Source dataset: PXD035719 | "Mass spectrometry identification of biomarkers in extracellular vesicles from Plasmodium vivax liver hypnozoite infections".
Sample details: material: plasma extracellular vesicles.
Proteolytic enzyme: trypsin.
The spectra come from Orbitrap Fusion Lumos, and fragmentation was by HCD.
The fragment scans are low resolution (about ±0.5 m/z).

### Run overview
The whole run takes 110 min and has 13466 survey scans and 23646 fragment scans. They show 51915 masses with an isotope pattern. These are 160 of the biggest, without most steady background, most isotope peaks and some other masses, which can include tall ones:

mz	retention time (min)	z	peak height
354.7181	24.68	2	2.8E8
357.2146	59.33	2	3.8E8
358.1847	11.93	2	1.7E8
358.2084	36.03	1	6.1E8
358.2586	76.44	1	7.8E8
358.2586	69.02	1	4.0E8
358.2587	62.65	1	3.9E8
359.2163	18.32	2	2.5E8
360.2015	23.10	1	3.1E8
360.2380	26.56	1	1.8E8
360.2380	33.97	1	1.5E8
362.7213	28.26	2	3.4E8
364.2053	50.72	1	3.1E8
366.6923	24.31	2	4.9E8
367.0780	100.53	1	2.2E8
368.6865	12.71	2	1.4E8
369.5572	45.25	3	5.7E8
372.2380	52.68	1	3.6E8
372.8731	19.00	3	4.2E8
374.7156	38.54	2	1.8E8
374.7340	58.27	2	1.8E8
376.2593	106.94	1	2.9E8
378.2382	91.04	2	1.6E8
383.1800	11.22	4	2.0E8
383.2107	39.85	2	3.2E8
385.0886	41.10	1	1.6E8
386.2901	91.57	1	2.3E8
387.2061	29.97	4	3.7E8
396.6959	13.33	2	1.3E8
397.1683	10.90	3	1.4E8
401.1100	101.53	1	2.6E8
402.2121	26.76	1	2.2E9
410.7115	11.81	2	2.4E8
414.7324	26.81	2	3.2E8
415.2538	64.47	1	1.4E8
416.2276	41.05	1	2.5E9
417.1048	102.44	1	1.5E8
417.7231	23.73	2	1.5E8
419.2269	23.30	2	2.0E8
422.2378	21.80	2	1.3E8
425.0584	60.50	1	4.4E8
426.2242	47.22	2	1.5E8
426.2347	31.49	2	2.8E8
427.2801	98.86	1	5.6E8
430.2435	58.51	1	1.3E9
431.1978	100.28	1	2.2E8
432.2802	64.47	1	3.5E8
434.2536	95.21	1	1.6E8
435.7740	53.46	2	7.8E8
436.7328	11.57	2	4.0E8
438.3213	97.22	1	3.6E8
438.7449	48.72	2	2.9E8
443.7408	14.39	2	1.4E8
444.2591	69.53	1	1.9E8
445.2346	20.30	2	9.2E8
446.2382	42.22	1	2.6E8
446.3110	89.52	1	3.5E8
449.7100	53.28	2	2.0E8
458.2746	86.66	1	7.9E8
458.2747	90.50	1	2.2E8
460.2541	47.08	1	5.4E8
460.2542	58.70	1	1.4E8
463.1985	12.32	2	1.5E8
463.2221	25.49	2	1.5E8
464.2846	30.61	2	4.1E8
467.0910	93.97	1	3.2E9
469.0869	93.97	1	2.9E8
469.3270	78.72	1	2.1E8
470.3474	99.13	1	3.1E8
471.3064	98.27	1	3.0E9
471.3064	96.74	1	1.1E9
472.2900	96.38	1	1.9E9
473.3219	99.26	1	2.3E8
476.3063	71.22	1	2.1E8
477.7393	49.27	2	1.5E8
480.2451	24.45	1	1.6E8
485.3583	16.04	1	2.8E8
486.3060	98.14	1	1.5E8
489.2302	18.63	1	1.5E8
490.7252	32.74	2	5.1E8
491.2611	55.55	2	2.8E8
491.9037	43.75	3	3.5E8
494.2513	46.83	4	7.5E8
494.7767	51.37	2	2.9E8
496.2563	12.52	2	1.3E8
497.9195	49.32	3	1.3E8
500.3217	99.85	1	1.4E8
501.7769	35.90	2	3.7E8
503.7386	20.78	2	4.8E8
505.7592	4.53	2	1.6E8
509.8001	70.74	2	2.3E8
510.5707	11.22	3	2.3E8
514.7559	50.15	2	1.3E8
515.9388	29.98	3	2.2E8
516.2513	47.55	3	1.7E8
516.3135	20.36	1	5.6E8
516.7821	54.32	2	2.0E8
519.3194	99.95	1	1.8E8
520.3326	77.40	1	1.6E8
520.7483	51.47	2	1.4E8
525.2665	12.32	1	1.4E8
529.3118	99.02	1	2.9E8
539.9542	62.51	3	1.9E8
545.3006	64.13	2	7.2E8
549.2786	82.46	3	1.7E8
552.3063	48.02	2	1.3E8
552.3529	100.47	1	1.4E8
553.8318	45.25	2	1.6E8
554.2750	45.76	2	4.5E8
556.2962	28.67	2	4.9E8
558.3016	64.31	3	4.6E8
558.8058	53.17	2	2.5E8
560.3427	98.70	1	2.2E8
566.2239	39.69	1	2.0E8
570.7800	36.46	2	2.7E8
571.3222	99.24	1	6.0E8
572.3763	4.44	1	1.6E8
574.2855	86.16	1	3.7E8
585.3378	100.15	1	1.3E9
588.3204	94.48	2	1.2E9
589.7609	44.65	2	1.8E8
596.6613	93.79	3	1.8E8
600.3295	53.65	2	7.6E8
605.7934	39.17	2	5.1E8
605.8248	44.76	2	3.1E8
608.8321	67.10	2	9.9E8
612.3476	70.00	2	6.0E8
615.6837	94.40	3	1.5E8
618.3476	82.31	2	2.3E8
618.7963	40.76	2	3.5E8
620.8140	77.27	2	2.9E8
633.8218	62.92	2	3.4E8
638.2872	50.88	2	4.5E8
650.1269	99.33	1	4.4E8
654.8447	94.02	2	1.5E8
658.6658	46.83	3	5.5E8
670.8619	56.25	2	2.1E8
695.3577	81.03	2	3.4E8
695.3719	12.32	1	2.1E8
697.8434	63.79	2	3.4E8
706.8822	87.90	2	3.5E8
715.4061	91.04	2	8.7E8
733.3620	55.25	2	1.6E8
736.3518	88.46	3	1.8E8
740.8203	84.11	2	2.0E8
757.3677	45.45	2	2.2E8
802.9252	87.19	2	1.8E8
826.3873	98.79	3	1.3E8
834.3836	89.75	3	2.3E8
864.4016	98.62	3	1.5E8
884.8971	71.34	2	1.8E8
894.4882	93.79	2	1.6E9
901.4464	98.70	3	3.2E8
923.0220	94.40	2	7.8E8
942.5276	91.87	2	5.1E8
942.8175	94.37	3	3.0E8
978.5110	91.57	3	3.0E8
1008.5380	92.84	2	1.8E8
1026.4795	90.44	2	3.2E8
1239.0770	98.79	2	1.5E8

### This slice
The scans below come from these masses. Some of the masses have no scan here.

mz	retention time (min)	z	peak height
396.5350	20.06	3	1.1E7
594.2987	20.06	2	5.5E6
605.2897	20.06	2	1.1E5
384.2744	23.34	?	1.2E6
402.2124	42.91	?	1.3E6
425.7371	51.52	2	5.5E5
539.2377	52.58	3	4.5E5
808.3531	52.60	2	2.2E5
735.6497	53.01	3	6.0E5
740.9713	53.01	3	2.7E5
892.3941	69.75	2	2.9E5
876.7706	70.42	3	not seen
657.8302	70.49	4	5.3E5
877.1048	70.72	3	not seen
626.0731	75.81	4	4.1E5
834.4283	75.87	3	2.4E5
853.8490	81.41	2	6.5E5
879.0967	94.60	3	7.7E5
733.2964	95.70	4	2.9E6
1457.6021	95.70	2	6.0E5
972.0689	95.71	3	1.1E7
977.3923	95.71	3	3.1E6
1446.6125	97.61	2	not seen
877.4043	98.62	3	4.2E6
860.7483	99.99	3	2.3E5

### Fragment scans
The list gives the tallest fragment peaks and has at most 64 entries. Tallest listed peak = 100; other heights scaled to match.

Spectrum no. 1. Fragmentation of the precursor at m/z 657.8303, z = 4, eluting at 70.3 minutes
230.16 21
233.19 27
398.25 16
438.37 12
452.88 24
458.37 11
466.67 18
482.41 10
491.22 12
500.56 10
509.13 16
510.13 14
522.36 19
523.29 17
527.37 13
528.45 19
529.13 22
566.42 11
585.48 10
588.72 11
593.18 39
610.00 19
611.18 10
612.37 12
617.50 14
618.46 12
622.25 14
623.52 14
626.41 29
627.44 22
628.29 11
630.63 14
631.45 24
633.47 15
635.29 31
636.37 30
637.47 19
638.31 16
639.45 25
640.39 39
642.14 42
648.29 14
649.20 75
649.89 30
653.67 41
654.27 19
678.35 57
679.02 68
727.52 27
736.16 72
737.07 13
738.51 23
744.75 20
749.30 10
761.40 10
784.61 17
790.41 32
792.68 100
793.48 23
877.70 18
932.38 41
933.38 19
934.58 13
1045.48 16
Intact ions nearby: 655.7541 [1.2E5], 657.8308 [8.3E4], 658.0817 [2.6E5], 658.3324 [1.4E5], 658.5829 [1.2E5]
Rank 1: M(ox)LHEYANGLLDHRVPQTDVTFR
Match probability: 99%
Fragment annotation: 522.36 y4; 738.51 y6; 482.41 y8(2+); 610.00 y10(2+); 678.35 y11(2+); 452.88 y11(3+); 736.16 y12(2+); 491.22 y12(3+); 792.68 y13(2+); 877.70 y15(2+); 790.41 y20(3+); 398.25 b3; 527.37 b4; 761.40 b6; 438.37 b7(2+); 932.38 b8; 466.67 b8(2+); 509.13 b4-18; 233.19 a2; 653.67 p-18(4+); 933.38 b8 M+1

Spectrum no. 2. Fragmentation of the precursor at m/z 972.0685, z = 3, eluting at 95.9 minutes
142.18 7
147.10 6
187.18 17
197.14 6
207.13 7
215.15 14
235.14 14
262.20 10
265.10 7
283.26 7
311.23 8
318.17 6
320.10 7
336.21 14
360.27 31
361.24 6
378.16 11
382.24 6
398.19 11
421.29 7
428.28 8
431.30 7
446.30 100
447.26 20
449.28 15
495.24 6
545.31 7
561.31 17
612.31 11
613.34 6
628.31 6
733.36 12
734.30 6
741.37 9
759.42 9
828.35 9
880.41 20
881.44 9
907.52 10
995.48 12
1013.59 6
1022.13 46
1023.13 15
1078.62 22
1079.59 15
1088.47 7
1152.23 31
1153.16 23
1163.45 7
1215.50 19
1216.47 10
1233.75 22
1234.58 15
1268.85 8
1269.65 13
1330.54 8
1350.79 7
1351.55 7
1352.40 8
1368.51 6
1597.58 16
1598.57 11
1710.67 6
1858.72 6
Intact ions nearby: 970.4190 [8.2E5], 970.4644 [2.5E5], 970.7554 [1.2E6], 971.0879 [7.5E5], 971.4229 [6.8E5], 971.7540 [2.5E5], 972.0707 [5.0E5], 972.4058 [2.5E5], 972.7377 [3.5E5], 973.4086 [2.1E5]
Rank 1: LTYAYFIGGDAGDAFDGYDFGDDPSDK with a sodium ion in place of a proton (+21.982 Da); the site is not settled
Match probability: 90%
Fragment annotation: 147.10 y1; 262.20 y2; 446.30 y4; 561.31 y5; 733.36 y7; 880.41 y8; 995.48 y9; 1215.50 y11; 1352.40 y12; 907.52 y17(2+); 1022.13 y20(2+); 1078.62 y21(2+); 1152.23 y22(2+); 1233.75 y23(2+); 1350.79 y25(2+); 215.15 b2; 378.16 b3; 449.28 b4; 612.31 b5; 759.42 b6; 428.28 y4-18; 197.14 b2-18; 360.27 b3-18; 431.30 b4-18; 187.18 a2; 421.29 a4; 741.37 b6-18 or y13-18(2+); 361.24 b3-18 M+1; 447.26 y4 M+1; 734.30 y7 M+1; 881.44 y8 M+1; 1216.47 y11 M+1

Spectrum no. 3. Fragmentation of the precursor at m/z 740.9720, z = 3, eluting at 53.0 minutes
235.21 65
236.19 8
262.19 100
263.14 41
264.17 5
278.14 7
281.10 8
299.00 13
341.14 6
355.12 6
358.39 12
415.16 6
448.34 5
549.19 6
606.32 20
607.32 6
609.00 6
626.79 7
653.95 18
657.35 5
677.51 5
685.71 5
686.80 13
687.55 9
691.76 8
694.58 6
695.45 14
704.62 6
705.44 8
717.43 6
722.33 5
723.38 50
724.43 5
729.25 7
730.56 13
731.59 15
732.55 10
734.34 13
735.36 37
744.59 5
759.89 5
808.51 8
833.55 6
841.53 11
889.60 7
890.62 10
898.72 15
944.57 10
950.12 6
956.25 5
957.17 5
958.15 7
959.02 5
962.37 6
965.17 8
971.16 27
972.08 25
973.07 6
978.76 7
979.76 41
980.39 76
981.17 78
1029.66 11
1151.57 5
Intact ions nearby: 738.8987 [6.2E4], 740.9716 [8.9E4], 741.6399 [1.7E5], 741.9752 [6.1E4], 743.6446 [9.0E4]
Rank 1: YVYNYEAESSSGVQGTADSR, carrying a calcium ion in place of two protons (+37.947 Da) at an undetermined site
Match probability: 90%
Fragment annotation: 262.19 y2; 448.34 y4; 549.19 y5; 606.32 y6; 734.34 y7; 833.55 y8; 890.62 y9; 1151.57 y12; 695.45 y14(2+); 759.89 y15(2+); 841.53 y16(2+); 898.72 y17(2+); 979.76 y18(2+); 1029.66 y19(2+); 808.51 b14(2+); 717.43 y7-17; 657.35 b11-18(2+); 235.21 a2; 607.32 y6 M+1

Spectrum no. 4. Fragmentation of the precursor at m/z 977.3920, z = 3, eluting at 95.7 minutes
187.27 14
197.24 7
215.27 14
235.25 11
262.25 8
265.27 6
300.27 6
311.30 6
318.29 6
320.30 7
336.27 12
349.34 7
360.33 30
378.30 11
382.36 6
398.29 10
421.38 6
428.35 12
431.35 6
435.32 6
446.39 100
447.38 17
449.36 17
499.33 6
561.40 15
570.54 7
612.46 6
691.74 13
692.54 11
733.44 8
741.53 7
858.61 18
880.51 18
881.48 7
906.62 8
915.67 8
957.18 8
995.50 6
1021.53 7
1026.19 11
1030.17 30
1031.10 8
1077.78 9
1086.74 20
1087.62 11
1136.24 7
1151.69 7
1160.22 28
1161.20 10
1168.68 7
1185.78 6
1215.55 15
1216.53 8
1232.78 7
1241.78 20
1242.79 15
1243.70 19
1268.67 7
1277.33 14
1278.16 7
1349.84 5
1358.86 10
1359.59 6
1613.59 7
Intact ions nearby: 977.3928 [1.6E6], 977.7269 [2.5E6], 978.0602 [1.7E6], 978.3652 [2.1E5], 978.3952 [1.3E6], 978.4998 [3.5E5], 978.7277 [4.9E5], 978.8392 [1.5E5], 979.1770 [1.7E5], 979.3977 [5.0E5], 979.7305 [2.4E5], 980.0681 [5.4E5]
Relative to scan 2, the neutral mass is about 15.97 Da heavier. Recurring here: that scan's b5, y2, y4, y5, y7, y8, y9 and y11. Shifted by that mass, divided by the ion's charge: scan 2's y17(2+) to 915.67, y20(2+) to 1030.17, y21(2+) to 1086.74, y22(2+) to 1160.22, y23(2+) to 1241.78.
Rank 1: LTYAYFIGGDAGDAFDGYDFGDDPSDK with a calcium ion in place of two protons (+37.947 Da); the site is not settled
Match probability: 90%
Fragment annotation: 262.25 y2; 349.34 y3; 446.39 y4; 561.40 y5; 733.44 y7; 880.51 y8; 995.50 y9; 1215.55 y11; 915.67 y17(2+); 1030.17 y20(2+); 1086.74 y21(2+); 1160.22 y22(2+); 1241.78 y23(2+); 1277.33 y24(2+); 1358.86 y25(2+); 215.27 b2; 378.30 b3; 449.36 b4; 612.46 b5; 691.74 b13(2+); 858.61 b16(2+); 1026.19 b19(2+); 1185.78 b22(2+); 428.35 y4-18; 906.62 y17-18(2+); 1232.78 y23-18(2+); 197.24 b2-18; 360.33 b3-18; 431.35 b4-18; 741.53 b6-18; 187.27 a2; 421.38 a4; 447.38 y4 M+1; 881.48 y8 M+1; 1216.53 y11 M+1

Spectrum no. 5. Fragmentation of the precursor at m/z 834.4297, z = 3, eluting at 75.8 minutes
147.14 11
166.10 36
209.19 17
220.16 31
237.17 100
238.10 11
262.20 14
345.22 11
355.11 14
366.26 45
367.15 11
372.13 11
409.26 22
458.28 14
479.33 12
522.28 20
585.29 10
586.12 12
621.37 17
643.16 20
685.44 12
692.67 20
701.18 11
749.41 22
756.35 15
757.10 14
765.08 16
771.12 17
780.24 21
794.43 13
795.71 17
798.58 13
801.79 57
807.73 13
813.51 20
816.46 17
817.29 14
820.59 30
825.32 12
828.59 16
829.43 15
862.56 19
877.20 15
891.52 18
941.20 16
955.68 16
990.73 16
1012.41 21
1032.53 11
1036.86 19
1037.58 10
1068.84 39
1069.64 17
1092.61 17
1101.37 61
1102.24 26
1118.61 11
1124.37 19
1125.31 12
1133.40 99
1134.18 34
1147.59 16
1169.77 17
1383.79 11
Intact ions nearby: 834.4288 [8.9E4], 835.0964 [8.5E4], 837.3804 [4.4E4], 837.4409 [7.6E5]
Rank 1: VHELIERYEVDQQIQVLM(ox)DK
Match probability: 99%
Fragment annotation: 147.14 y1; 262.20 y2; 409.26 y3; 522.28 y4; 621.37 y5; 749.41 y6; 862.56 y7; 1118.61 y9; 955.68 y15(2+); 1068.84 y17(2+); 1133.40 y18(2+); 801.79 y19(3+); 237.17 b2; 366.26 b3; 479.33 b4; 1383.79 b11; 756.35 b12(2+); 820.59 b13(2+); 877.20 b14(2+); 941.20 b15(2+); 990.73 b16(2+); 209.19 a2; 585.29 b9(2+) or b14(3+); 828.59 p-18(3+); 367.15 b3 M+1

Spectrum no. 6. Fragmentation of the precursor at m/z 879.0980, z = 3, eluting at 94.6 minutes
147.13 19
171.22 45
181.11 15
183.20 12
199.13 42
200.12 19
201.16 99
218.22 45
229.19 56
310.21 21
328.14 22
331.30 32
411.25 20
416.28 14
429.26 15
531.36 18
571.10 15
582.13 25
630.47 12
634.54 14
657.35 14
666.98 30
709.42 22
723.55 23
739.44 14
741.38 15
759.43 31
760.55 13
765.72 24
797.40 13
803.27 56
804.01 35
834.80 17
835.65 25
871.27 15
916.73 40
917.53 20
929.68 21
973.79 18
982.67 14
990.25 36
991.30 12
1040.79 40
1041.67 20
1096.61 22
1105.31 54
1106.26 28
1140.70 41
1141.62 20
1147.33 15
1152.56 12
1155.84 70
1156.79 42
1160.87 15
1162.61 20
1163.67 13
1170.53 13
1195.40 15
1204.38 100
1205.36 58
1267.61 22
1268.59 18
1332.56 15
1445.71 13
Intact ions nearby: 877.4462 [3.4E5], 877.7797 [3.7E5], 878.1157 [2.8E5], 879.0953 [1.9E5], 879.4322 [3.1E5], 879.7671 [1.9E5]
Rank 1: VEPTETFYYIDDPNGLEVSIIAK + a sodium ion in place of a proton (+21.982 Da) (site open)
Match probability: 90%
Fragment annotation: 147.13 y1; 218.22 y2; 331.30 y3; 531.36 y5; 630.47 y6; 759.43 y7; 929.68 y9; 1140.70 y11; 571.10 y11(2+); 834.80 y15(2+); 916.73 y16(2+); 990.25 y17(2+); 1040.79 y18(2+); 1105.31 y19(2+); 1155.84 y20(2+); 1204.38 y21(2+); 229.19 b2; 657.35 b6; 739.44 b12-18(2+); 201.16 a2; 760.55 y7 M+1; 1141.62 y11 M+1

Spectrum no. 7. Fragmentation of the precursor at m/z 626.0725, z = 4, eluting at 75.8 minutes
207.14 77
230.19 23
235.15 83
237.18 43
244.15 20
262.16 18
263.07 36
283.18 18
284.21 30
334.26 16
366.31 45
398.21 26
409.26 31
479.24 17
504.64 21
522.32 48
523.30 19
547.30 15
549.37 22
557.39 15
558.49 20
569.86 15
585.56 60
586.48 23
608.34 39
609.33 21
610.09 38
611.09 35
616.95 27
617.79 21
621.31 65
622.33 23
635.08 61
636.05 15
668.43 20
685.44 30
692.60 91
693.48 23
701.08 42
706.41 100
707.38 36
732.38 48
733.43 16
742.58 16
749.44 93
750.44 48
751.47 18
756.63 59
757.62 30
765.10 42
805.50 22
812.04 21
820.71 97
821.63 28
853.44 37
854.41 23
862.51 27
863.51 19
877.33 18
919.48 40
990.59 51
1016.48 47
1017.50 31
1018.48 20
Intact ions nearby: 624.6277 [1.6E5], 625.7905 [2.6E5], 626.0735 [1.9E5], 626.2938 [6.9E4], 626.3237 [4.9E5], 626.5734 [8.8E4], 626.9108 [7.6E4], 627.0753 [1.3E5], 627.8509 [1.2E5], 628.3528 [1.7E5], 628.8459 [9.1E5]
The same neutral mass as scan 5, in a different charge state and at about the same time. Recurring here: that scan's b13(2+), b14(2+), y2, y3, y4, y5, y6 and y7.
Rank 1: VHELIERYEVDQQIQVLM(ox)DK
Match probability: 99%
Fragment annotation: 262.16 y2; 409.26 y3; 522.32 y4; 621.31 y5; 749.44 y6; 862.51 y7; 990.59 y8; 237.18 b2; 366.31 b3; 479.24 b4; 585.56 b9(2+); 635.08 b10(2+); 692.60 b11(2+); 756.63 b12(2+); 820.71 b13(2+); 877.33 b14(2+); 244.15 y2-18; 523.30 y4 M+1; 622.33 y5 M+1; 750.44 y6 M+1; 863.51 y7 M+1

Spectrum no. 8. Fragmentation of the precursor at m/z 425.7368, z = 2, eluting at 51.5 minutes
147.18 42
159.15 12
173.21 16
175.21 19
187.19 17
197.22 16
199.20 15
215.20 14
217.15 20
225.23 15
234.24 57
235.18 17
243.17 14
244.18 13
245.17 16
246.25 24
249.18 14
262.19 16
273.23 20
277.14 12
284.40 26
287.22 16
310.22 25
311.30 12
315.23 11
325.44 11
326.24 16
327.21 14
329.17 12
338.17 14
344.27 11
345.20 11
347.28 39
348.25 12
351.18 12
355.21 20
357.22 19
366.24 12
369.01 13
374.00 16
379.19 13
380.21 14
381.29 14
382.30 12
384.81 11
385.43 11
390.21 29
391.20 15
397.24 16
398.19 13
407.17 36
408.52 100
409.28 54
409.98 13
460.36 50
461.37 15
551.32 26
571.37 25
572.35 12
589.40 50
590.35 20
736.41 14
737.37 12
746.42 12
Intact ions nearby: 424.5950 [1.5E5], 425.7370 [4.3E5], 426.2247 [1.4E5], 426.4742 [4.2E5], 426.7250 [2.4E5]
Rank 1: NFEITVK
Match probability: 99%
Fragment annotation: 147.18 y1; 246.25 y2; 347.28 y3; 460.36 y4; 589.40 y5; 736.41 y6; 262.19 b2; 391.20 b3; 571.37 y5-18; 245.17 b2-17; 234.24 a2; 461.37 y4 M+1; 590.35 y5 M+1

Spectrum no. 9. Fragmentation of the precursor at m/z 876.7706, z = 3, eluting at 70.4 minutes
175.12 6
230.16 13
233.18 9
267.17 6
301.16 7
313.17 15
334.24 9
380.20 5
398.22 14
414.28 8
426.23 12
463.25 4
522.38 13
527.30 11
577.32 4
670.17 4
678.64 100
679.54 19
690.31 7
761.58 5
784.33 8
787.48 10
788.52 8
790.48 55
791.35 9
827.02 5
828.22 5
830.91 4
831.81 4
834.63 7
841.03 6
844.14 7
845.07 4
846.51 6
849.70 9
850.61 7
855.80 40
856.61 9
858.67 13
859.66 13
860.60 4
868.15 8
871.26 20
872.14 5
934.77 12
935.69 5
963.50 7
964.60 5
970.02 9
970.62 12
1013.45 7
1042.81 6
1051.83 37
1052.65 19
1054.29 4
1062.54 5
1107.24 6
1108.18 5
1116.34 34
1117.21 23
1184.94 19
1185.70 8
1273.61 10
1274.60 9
The same neutral mass as scan 1, at another charge and at about the same time. Recurring here: that scan's b3, b4, y4, y11(2+) and y20(3+).
Rank 1: M(ox)LHEYANGLLDHRVPQTDVTFR
Match probability: 90%
Fragment annotation: 175.12 y1; 522.38 y4; 963.50 y8; 1062.54 y9; 678.64 y11(2+); 934.77 y16(2+); 970.02 y17(2+); 1051.83 y18(2+); 1116.34 y19(2+); 1184.94 y20(2+); 790.48 y20(3+); 398.22 b3; 527.30 b4; 690.31 b5; 1273.61 b11; 1054.29 b18(2+); 1107.24 y19-18(2+); 380.20 b3-18; 233.18 a2; 964.60 y8 M+1; 1274.60 b11 M+1

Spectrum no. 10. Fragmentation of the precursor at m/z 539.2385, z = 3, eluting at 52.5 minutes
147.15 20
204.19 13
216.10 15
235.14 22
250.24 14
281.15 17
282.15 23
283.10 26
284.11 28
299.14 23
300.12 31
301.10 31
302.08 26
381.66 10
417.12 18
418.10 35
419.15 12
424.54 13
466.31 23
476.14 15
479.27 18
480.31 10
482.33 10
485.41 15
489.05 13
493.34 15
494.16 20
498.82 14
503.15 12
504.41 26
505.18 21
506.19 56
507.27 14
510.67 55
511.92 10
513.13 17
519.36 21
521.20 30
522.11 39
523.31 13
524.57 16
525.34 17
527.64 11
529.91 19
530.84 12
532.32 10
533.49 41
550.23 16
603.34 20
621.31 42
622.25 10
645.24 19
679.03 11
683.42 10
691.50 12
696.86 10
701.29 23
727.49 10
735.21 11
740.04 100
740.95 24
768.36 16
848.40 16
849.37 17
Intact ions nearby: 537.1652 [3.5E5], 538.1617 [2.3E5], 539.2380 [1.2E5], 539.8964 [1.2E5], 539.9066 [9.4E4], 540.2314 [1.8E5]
Rank 1: HPDEAAFFDTASTGK and a sodium ion in place of a proton (+21.982 Da), position not fixed by the fragments
Match probability: 90%
Fragment annotation: 147.15 y1; 204.19 y2; 701.29 y7; 848.40 y8; 691.50 y13(2+); 740.04 y14(2+); 235.14 b2; 479.27 b4; 550.23 b5; 621.31 b6; 768.36 b7; 533.49 p-18(3+); 622.25 b6 M+1

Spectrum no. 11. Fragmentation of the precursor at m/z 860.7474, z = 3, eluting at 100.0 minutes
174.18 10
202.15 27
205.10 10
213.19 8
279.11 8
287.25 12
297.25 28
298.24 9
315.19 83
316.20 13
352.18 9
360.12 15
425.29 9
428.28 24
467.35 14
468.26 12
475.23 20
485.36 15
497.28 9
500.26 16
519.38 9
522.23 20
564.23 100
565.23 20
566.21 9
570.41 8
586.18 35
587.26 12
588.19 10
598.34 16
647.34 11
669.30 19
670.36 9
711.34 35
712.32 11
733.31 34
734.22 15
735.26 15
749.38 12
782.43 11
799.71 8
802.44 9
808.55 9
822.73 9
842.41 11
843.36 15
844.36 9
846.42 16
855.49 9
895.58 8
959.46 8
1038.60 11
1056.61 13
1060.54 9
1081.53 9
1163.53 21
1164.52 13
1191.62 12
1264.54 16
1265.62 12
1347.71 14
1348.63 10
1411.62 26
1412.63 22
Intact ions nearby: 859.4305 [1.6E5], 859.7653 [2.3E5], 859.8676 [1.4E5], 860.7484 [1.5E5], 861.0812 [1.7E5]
Rank 1: unidentified

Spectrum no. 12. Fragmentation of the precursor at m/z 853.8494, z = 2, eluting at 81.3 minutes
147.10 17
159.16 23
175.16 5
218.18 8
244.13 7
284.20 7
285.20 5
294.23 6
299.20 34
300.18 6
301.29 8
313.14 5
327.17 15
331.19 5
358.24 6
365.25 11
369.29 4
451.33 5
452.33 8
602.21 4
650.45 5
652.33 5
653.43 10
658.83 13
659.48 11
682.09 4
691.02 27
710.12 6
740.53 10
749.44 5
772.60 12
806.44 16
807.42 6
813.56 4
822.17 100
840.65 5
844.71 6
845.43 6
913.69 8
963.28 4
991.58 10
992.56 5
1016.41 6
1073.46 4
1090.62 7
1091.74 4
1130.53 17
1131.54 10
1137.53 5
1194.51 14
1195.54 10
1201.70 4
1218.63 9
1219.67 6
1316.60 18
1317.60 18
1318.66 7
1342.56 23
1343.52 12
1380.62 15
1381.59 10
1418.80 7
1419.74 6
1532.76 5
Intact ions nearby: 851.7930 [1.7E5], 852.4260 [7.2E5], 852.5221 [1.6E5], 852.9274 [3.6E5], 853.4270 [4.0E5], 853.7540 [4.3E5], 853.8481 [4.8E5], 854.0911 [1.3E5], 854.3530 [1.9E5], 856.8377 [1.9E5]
Rank 1: YYWGGQYTWDM(ox)AK and a sodium ion in place of a proton (+21.982 Da), position not fixed by the fragments
Match probability: 85%
Competing matches: YYWGGQYTW(ox)DMAK with a sodium ion in place of a proton (+21.982 Da) (unlocalised) (prob. 5%)
The fragments leave the site open.
Fragment annotation for the leading candidate: 147.10 y1; 218.18 y2; 365.25 y3; 1137.53 y9; 1194.51 y10; 1380.62 y11; 691.02 y11(2+); 772.60 y12(2+); 327.17 b2; 1342.56 b10; 299.20 a2; 159.16 Imm-W; 1195.54 y10 M+1; 1343.52 b10 M+1; 1381.59 y11 M+1

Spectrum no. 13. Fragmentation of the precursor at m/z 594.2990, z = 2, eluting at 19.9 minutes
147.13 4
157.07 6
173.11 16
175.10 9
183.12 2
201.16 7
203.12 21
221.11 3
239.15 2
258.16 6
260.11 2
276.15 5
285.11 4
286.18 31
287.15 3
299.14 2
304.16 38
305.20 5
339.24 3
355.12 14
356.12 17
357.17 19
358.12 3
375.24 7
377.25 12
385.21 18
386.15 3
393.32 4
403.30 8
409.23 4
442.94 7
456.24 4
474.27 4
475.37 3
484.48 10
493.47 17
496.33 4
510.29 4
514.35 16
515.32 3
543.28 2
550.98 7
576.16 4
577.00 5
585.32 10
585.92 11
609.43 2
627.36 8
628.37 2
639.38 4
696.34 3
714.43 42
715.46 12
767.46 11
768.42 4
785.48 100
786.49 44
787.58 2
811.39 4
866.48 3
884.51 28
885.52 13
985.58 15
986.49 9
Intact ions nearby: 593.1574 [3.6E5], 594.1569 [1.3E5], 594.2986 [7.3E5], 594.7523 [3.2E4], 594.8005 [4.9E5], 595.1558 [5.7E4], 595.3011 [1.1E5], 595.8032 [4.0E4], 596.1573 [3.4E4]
Rank 1: SDTVASLHTEK
Match probability: 99%
Fragment annotation: 147.13 y1; 377.25 y3; 514.35 y4; 627.36 y5; 714.43 y6; 785.48 y7; 393.32 y7(2+); 884.51 y8; 442.94 y8(2+); 985.58 y9; 493.47 y9(2+); 550.98 y10(2+); 203.12 b2; 304.16 b3; 403.30 b4; 474.27 b5; 811.39 b8; 258.16 y2-18; 496.33 y4-18; 609.43 y5-18; 696.34 y6-18; 767.46 y7-18; 866.48 y8-18; 484.48 y9-18(2+); 286.18 b3-18; 385.21 b4-18; 456.24 b5-18; 543.28 b6-18; 175.10 a2; 375.24 a4; 585.32 p-18(2+); 386.15 b4-18 M+1; 515.32 y4 M+1; 628.37 y5 M+1; 715.46 y6 M+1; 786.49 y7 M+1; 885.52 y8 M+1; 986.49 y9 M+1

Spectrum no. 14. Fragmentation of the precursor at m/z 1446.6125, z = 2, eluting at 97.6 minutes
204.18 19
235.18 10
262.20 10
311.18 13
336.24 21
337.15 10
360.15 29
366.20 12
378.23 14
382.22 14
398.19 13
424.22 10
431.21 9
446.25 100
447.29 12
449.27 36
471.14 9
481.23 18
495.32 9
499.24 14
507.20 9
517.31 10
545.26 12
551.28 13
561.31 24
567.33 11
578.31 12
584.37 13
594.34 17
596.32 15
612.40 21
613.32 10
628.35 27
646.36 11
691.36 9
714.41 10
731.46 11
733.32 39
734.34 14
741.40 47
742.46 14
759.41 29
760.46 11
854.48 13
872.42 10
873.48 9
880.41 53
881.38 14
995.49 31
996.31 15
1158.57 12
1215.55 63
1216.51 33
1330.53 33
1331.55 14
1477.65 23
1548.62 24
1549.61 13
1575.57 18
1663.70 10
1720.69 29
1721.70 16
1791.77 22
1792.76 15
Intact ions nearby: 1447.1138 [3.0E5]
Relative to scan 2, the neutral mass is about 21.97 Da lighter. Shared peaks include scan 2's b6, y2, y4, y5, y7, y8, y9 and y11. Moved by the same mass: scan 2's y12 to 1330.53.
Rank 1: LTYAYFIGGDAGDAFDGYDFGDDPSDK
Match probability: 99%
Fragment annotation: 262.20 y2; 446.25 y4; 561.31 y5; 733.32 y7; 880.41 y8; 995.49 y9; 1158.57 y10; 1215.55 y11; 1330.53 y12; 1477.65 y13; 1548.62 y14; 1663.70 y15; 1720.69 y16; 1791.77 y17; 378.23 b3; 449.27 b4; 612.40 b5; 759.41 b6; 872.42 b7; 360.15 b3-18; 431.21 b4-18; 594.34 b5-18; 741.40 b6-18; 854.48 b7-18; 584.37 a5; 731.46 a6; 447.29 y4 M+1; 613.32 b5 M+1; 734.34 y7 M+1; 742.46 b6-18 M+1; 760.46 b6 M+1; 881.38 y8 M+1; 996.31 y9 M+1; 1216.51 y11 M+1; 1331.55 y12 M+1; 1549.61 y14 M+1; 1721.70 y16 M+1; 1792.76 y17 M+1

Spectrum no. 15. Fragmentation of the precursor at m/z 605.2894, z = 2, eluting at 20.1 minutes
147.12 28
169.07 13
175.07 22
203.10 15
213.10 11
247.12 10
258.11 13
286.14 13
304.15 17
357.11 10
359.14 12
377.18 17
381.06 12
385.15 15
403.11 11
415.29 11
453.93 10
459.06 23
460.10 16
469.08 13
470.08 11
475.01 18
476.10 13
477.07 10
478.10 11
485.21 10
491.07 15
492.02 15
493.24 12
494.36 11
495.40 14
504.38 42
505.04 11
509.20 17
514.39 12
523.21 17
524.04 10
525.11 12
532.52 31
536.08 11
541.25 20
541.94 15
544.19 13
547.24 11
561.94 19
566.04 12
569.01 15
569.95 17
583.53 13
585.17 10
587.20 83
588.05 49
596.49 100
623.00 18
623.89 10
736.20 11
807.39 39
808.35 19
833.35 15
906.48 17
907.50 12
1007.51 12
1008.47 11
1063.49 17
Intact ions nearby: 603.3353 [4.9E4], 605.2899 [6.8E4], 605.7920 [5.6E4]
Rank 1: unidentified

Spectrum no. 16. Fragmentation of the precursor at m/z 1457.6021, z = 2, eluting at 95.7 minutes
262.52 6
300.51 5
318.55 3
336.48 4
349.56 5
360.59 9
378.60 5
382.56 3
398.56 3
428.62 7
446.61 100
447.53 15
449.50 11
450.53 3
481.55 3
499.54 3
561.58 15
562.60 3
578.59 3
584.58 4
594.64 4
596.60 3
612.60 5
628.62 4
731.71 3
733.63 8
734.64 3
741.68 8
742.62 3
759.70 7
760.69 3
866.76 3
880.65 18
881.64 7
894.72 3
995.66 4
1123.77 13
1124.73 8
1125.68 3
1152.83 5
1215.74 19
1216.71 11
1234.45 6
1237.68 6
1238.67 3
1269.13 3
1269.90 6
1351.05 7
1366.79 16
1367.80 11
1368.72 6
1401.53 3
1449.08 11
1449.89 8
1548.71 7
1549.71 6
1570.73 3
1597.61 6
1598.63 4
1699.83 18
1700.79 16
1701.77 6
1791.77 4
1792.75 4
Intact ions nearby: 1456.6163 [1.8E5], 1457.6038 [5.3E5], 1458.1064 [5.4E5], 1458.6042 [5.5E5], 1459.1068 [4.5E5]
Same neutral mass as scan 2, at another charge and at about the same time. A modification may sit on another residue here, which would move the fragments between the two sites. Recurring here: scan 2's b6, y2, y4, y5, y7, y8, y9 and y11.
Rank 1: LTYAYFIGGDAGDAFDGYDFGDDPSDK with a sodium ion in place of a proton (+21.982 Da) (unlocalised)
Match probability: 90%
Fragment annotation: 262.52 y2; 349.56 y3; 446.61 y4; 561.58 y5; 733.63 y7; 880.65 y8; 995.66 y9; 1215.74 y11; 1401.53 y26(2+); 378.60 b3; 449.50 b4; 612.60 b5; 759.70 b6; 1123.77 b10; 1366.79 b13; 1699.83 b16; 360.59 b3-18; 594.64 b5-18; 741.68 b6-18; 584.58 a5; 731.71 a6; 1449.08 p-18(2+); 447.53 y4 M+1; 450.53 b4 M+1; 562.60 y5 M+1; 734.64 y7 M+1; 742.62 b6-18 M+1; 760.69 b6 M+1; 881.64 y8 M+1; 1124.73 b10 M+1; 1216.71 y11 M+1; 1367.80 b13 M+1; 1700.79 b16 M+1

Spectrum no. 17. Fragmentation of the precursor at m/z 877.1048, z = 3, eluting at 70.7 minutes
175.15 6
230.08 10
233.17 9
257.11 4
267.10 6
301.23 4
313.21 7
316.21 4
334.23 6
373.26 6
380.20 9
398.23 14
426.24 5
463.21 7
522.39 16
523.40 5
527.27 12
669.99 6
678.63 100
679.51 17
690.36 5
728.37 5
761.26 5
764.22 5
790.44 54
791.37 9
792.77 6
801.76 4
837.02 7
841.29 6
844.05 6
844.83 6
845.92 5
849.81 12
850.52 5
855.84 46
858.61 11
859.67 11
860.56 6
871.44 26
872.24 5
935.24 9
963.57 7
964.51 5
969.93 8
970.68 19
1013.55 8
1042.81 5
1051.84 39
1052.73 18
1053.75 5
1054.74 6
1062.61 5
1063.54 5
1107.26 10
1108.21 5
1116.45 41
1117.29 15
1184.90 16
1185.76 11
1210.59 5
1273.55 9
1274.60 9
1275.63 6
Rank 1: M(ox)LHEYANGLLDHRVPQTDVTFR with an M+1 precursor
Match probability: 85%
Competing matches: M(ox)LHEYAN(deam)GLLDHRVPQTDVTFR (prob. 10%)
Deamidation and a 13C precursor both add about 1 Da.
Fragment annotation for the leading candidate: 175.15 y1; 522.39 y4; 963.57 y8; 1062.61 y9; 678.63 y11(2+); 792.77 y13(2+); 969.93 y17(2+); 1051.84 y18(2+); 1116.45 y19(2+); 1184.90 y20(2+); 790.44 y20(3+); 398.23 b3; 527.27 b4; 690.36 b5; 761.26 b6; 1273.55 b11; 1107.26 y19-18(2+); 380.20 b3-18; 233.17 a2; 964.51 y8 M+1; 1274.60 b11 M+1

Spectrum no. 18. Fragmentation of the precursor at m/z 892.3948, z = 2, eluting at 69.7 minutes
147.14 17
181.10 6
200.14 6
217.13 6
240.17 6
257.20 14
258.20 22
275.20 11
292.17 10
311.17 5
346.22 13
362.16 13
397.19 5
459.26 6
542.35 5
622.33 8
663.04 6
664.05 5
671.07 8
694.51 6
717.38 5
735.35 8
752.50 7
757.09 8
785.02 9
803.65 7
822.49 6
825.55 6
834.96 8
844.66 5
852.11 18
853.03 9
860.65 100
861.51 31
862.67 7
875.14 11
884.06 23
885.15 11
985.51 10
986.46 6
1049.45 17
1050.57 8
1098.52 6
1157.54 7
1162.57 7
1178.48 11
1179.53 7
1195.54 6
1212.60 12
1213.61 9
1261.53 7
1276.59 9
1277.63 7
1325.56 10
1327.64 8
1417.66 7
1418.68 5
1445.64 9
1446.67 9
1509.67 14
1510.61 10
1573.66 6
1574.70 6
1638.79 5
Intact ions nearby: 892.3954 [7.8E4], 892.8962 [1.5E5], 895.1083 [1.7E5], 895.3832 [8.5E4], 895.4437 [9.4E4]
Rank 1: DTYQNLYEEM(ox)LAQK with a sodium ion in place of a proton (+21.982 Da) (unlocalised)
Match probability: 90%
Fragment annotation: 147.14 y1; 275.20 y2; 346.22 y3; 459.26 y4; 1162.57 y9; 1276.59 y10; 834.96 y13(2+); 217.13 b2; 622.33 b5; 1178.48 b9; 1325.56 b10; 1509.67 b12; 257.20 y2-18; 258.20 y2-17; 362.16 b3-18; 735.35 y6 or b6; 1049.45 y8 or b8; 1179.53 b9 M+1; 1277.63 y10 M+1; 1510.61 b12 M+1

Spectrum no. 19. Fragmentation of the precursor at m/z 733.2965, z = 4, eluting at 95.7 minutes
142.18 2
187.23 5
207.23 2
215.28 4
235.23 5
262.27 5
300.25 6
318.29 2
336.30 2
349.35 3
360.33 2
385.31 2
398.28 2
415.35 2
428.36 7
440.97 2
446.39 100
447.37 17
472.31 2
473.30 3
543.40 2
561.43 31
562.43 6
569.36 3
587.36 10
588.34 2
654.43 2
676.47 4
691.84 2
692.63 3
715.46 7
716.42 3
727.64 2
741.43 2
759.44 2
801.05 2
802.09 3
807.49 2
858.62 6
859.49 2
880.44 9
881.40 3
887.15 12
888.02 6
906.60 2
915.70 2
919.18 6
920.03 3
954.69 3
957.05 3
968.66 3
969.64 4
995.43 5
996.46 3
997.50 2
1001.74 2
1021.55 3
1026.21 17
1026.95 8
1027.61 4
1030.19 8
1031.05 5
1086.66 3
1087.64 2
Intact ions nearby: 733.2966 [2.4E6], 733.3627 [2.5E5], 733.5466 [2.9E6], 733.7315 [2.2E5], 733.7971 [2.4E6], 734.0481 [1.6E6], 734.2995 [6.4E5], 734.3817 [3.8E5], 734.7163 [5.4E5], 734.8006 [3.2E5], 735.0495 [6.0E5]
Rank 1: LTYAYFIGGDAGDAFDGYDFGDDPSDK and a calcium ion in place of two protons (+37.947 Da), position not fixed by the fragments
Match probability: 40%
Fragment annotation: 262.27 y2; 349.35 y3; 446.39 y4; 561.43 y5; 676.47 y6; 880.44 y8; 995.43 y9; 1030.19 y20(2+); 1086.66 y21(2+); 215.28 b2; 759.44 b6; 727.64 b14(2+); 858.62 b16(2+); 887.15 b17(2+); 1026.21 b19(2+); 428.36 y4-18; 715.46 y7-18; 360.33 b3-18; 741.43 b6-18; 187.23 a2; 447.37 y4 M+1; 562.43 y5 M+1; 881.40 y8 M+1; 996.46 y9 M+1

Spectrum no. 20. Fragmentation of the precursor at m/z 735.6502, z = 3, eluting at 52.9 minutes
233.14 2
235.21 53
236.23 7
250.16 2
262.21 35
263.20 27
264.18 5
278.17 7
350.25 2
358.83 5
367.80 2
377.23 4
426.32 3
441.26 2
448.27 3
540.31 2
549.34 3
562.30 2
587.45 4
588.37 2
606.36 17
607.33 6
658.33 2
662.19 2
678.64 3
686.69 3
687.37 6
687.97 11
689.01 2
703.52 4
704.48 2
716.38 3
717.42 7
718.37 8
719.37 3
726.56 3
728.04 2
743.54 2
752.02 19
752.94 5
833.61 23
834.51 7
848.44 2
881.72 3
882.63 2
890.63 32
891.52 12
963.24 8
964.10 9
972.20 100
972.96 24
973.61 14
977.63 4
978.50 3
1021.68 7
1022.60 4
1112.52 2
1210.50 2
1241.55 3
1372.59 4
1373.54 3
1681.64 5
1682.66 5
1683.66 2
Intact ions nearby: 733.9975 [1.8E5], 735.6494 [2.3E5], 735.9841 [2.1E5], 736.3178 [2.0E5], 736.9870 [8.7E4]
Against scan 3, this peptide measures about 15.97 Da lighter. Shared peaks include scan 3's y2, y4, y5 and y6. Shifted by that mass, divided by the ion's charge: that scan's y15(2+) to 752.02, y18(2+) to 972.20, y19(2+) to 1021.68.
Rank 1: YVYNYEAESSSGVQGTADSR + a sodium ion in place of a proton (+21.982 Da) (site open)
Match probability: 90%
Fragment annotation: 262.21 y2; 377.23 y3; 448.27 y4; 549.34 y5; 606.36 y6; 367.80 y7(2+); 977.63 y10; 752.02 y15(2+); 972.20 y18(2+); 1021.68 y19(2+); 426.32 b3; 540.31 b4; 703.52 b5; 1372.59 b12; 716.38 y7-18; 717.42 y7-17; 1210.50 b10-18; 235.21 a2; 833.61 y16(2+) or y8; 890.63 y17(2+) or y9; 607.33 y6 M+1; 704.48 b5 M+1; 978.50 y10 M+1

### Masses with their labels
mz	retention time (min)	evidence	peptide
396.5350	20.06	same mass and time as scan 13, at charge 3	SDTVASLHTEK
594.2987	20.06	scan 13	SDTVASLHTEK
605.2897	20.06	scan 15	unknown
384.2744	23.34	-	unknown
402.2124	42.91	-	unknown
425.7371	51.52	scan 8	NFEITVK
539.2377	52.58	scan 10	HPDEAAFFDTASTGK + a sodium ion in place of a proton (+21.982 Da) (site open)
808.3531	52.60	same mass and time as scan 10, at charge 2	HPDEAAFFDTASTGK plus a sodium ion in place of a proton (+21.982 Da), site not determined
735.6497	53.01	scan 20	YVYNYEAESSSGVQGTADSR plus a sodium ion in place of a proton (+21.982 Da), site not determined
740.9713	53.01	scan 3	YVYNYEAESSSGVQGTADSR and a calcium ion in place of two protons (+37.947 Da), position not fixed by the fragments
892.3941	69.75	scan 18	DTYQNLYEEM(ox)LAQK with a sodium ion in place of a proton (+21.982 Da) (unlocalised)
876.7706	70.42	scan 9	M(ox)LHEYANGLLDHRVPQTDVTFR
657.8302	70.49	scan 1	M(ox)LHEYANGLLDHRVPQTDVTFR
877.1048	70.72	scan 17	M(ox)LHEYANGLLDHRVPQTDVTFR with an M+1 precursor
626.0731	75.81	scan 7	VHELIERYEVDQQIQVLM(ox)DK
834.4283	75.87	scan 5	VHELIERYEVDQQIQVLM(ox)DK
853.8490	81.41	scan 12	YYWGGQYTWDM(ox)AK and a sodium ion in place of a proton (+21.982 Da), position not fixed by the fragments (site uncertain)
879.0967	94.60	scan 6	VEPTETFYYIDDPNGLEVSIIAK with a sodium ion in place of a proton (+21.982 Da); the site is not settled
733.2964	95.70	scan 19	LTYAYFIGGDAGDAFDGYDFGDDPSDK with a calcium ion in place of two protons (+37.947 Da); the site is not settled (only a guess)
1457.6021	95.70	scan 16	LTYAYFIGGDAGDAFDGYDFGDDPSDK + a sodium ion in place of a proton (+21.982 Da) (site open)
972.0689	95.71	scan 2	LTYAYFIGGDAGDAFDGYDFGDDPSDK, carrying a sodium ion in place of a proton (+21.982 Da) at an undetermined site
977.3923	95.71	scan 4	LTYAYFIGGDAGDAFDGYDFGDDPSDK, carrying a calcium ion in place of two protons (+37.947 Da) at an undetermined site
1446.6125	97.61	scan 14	LTYAYFIGGDAGDAFDGYDFGDDPSDK
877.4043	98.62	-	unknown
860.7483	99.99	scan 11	unknown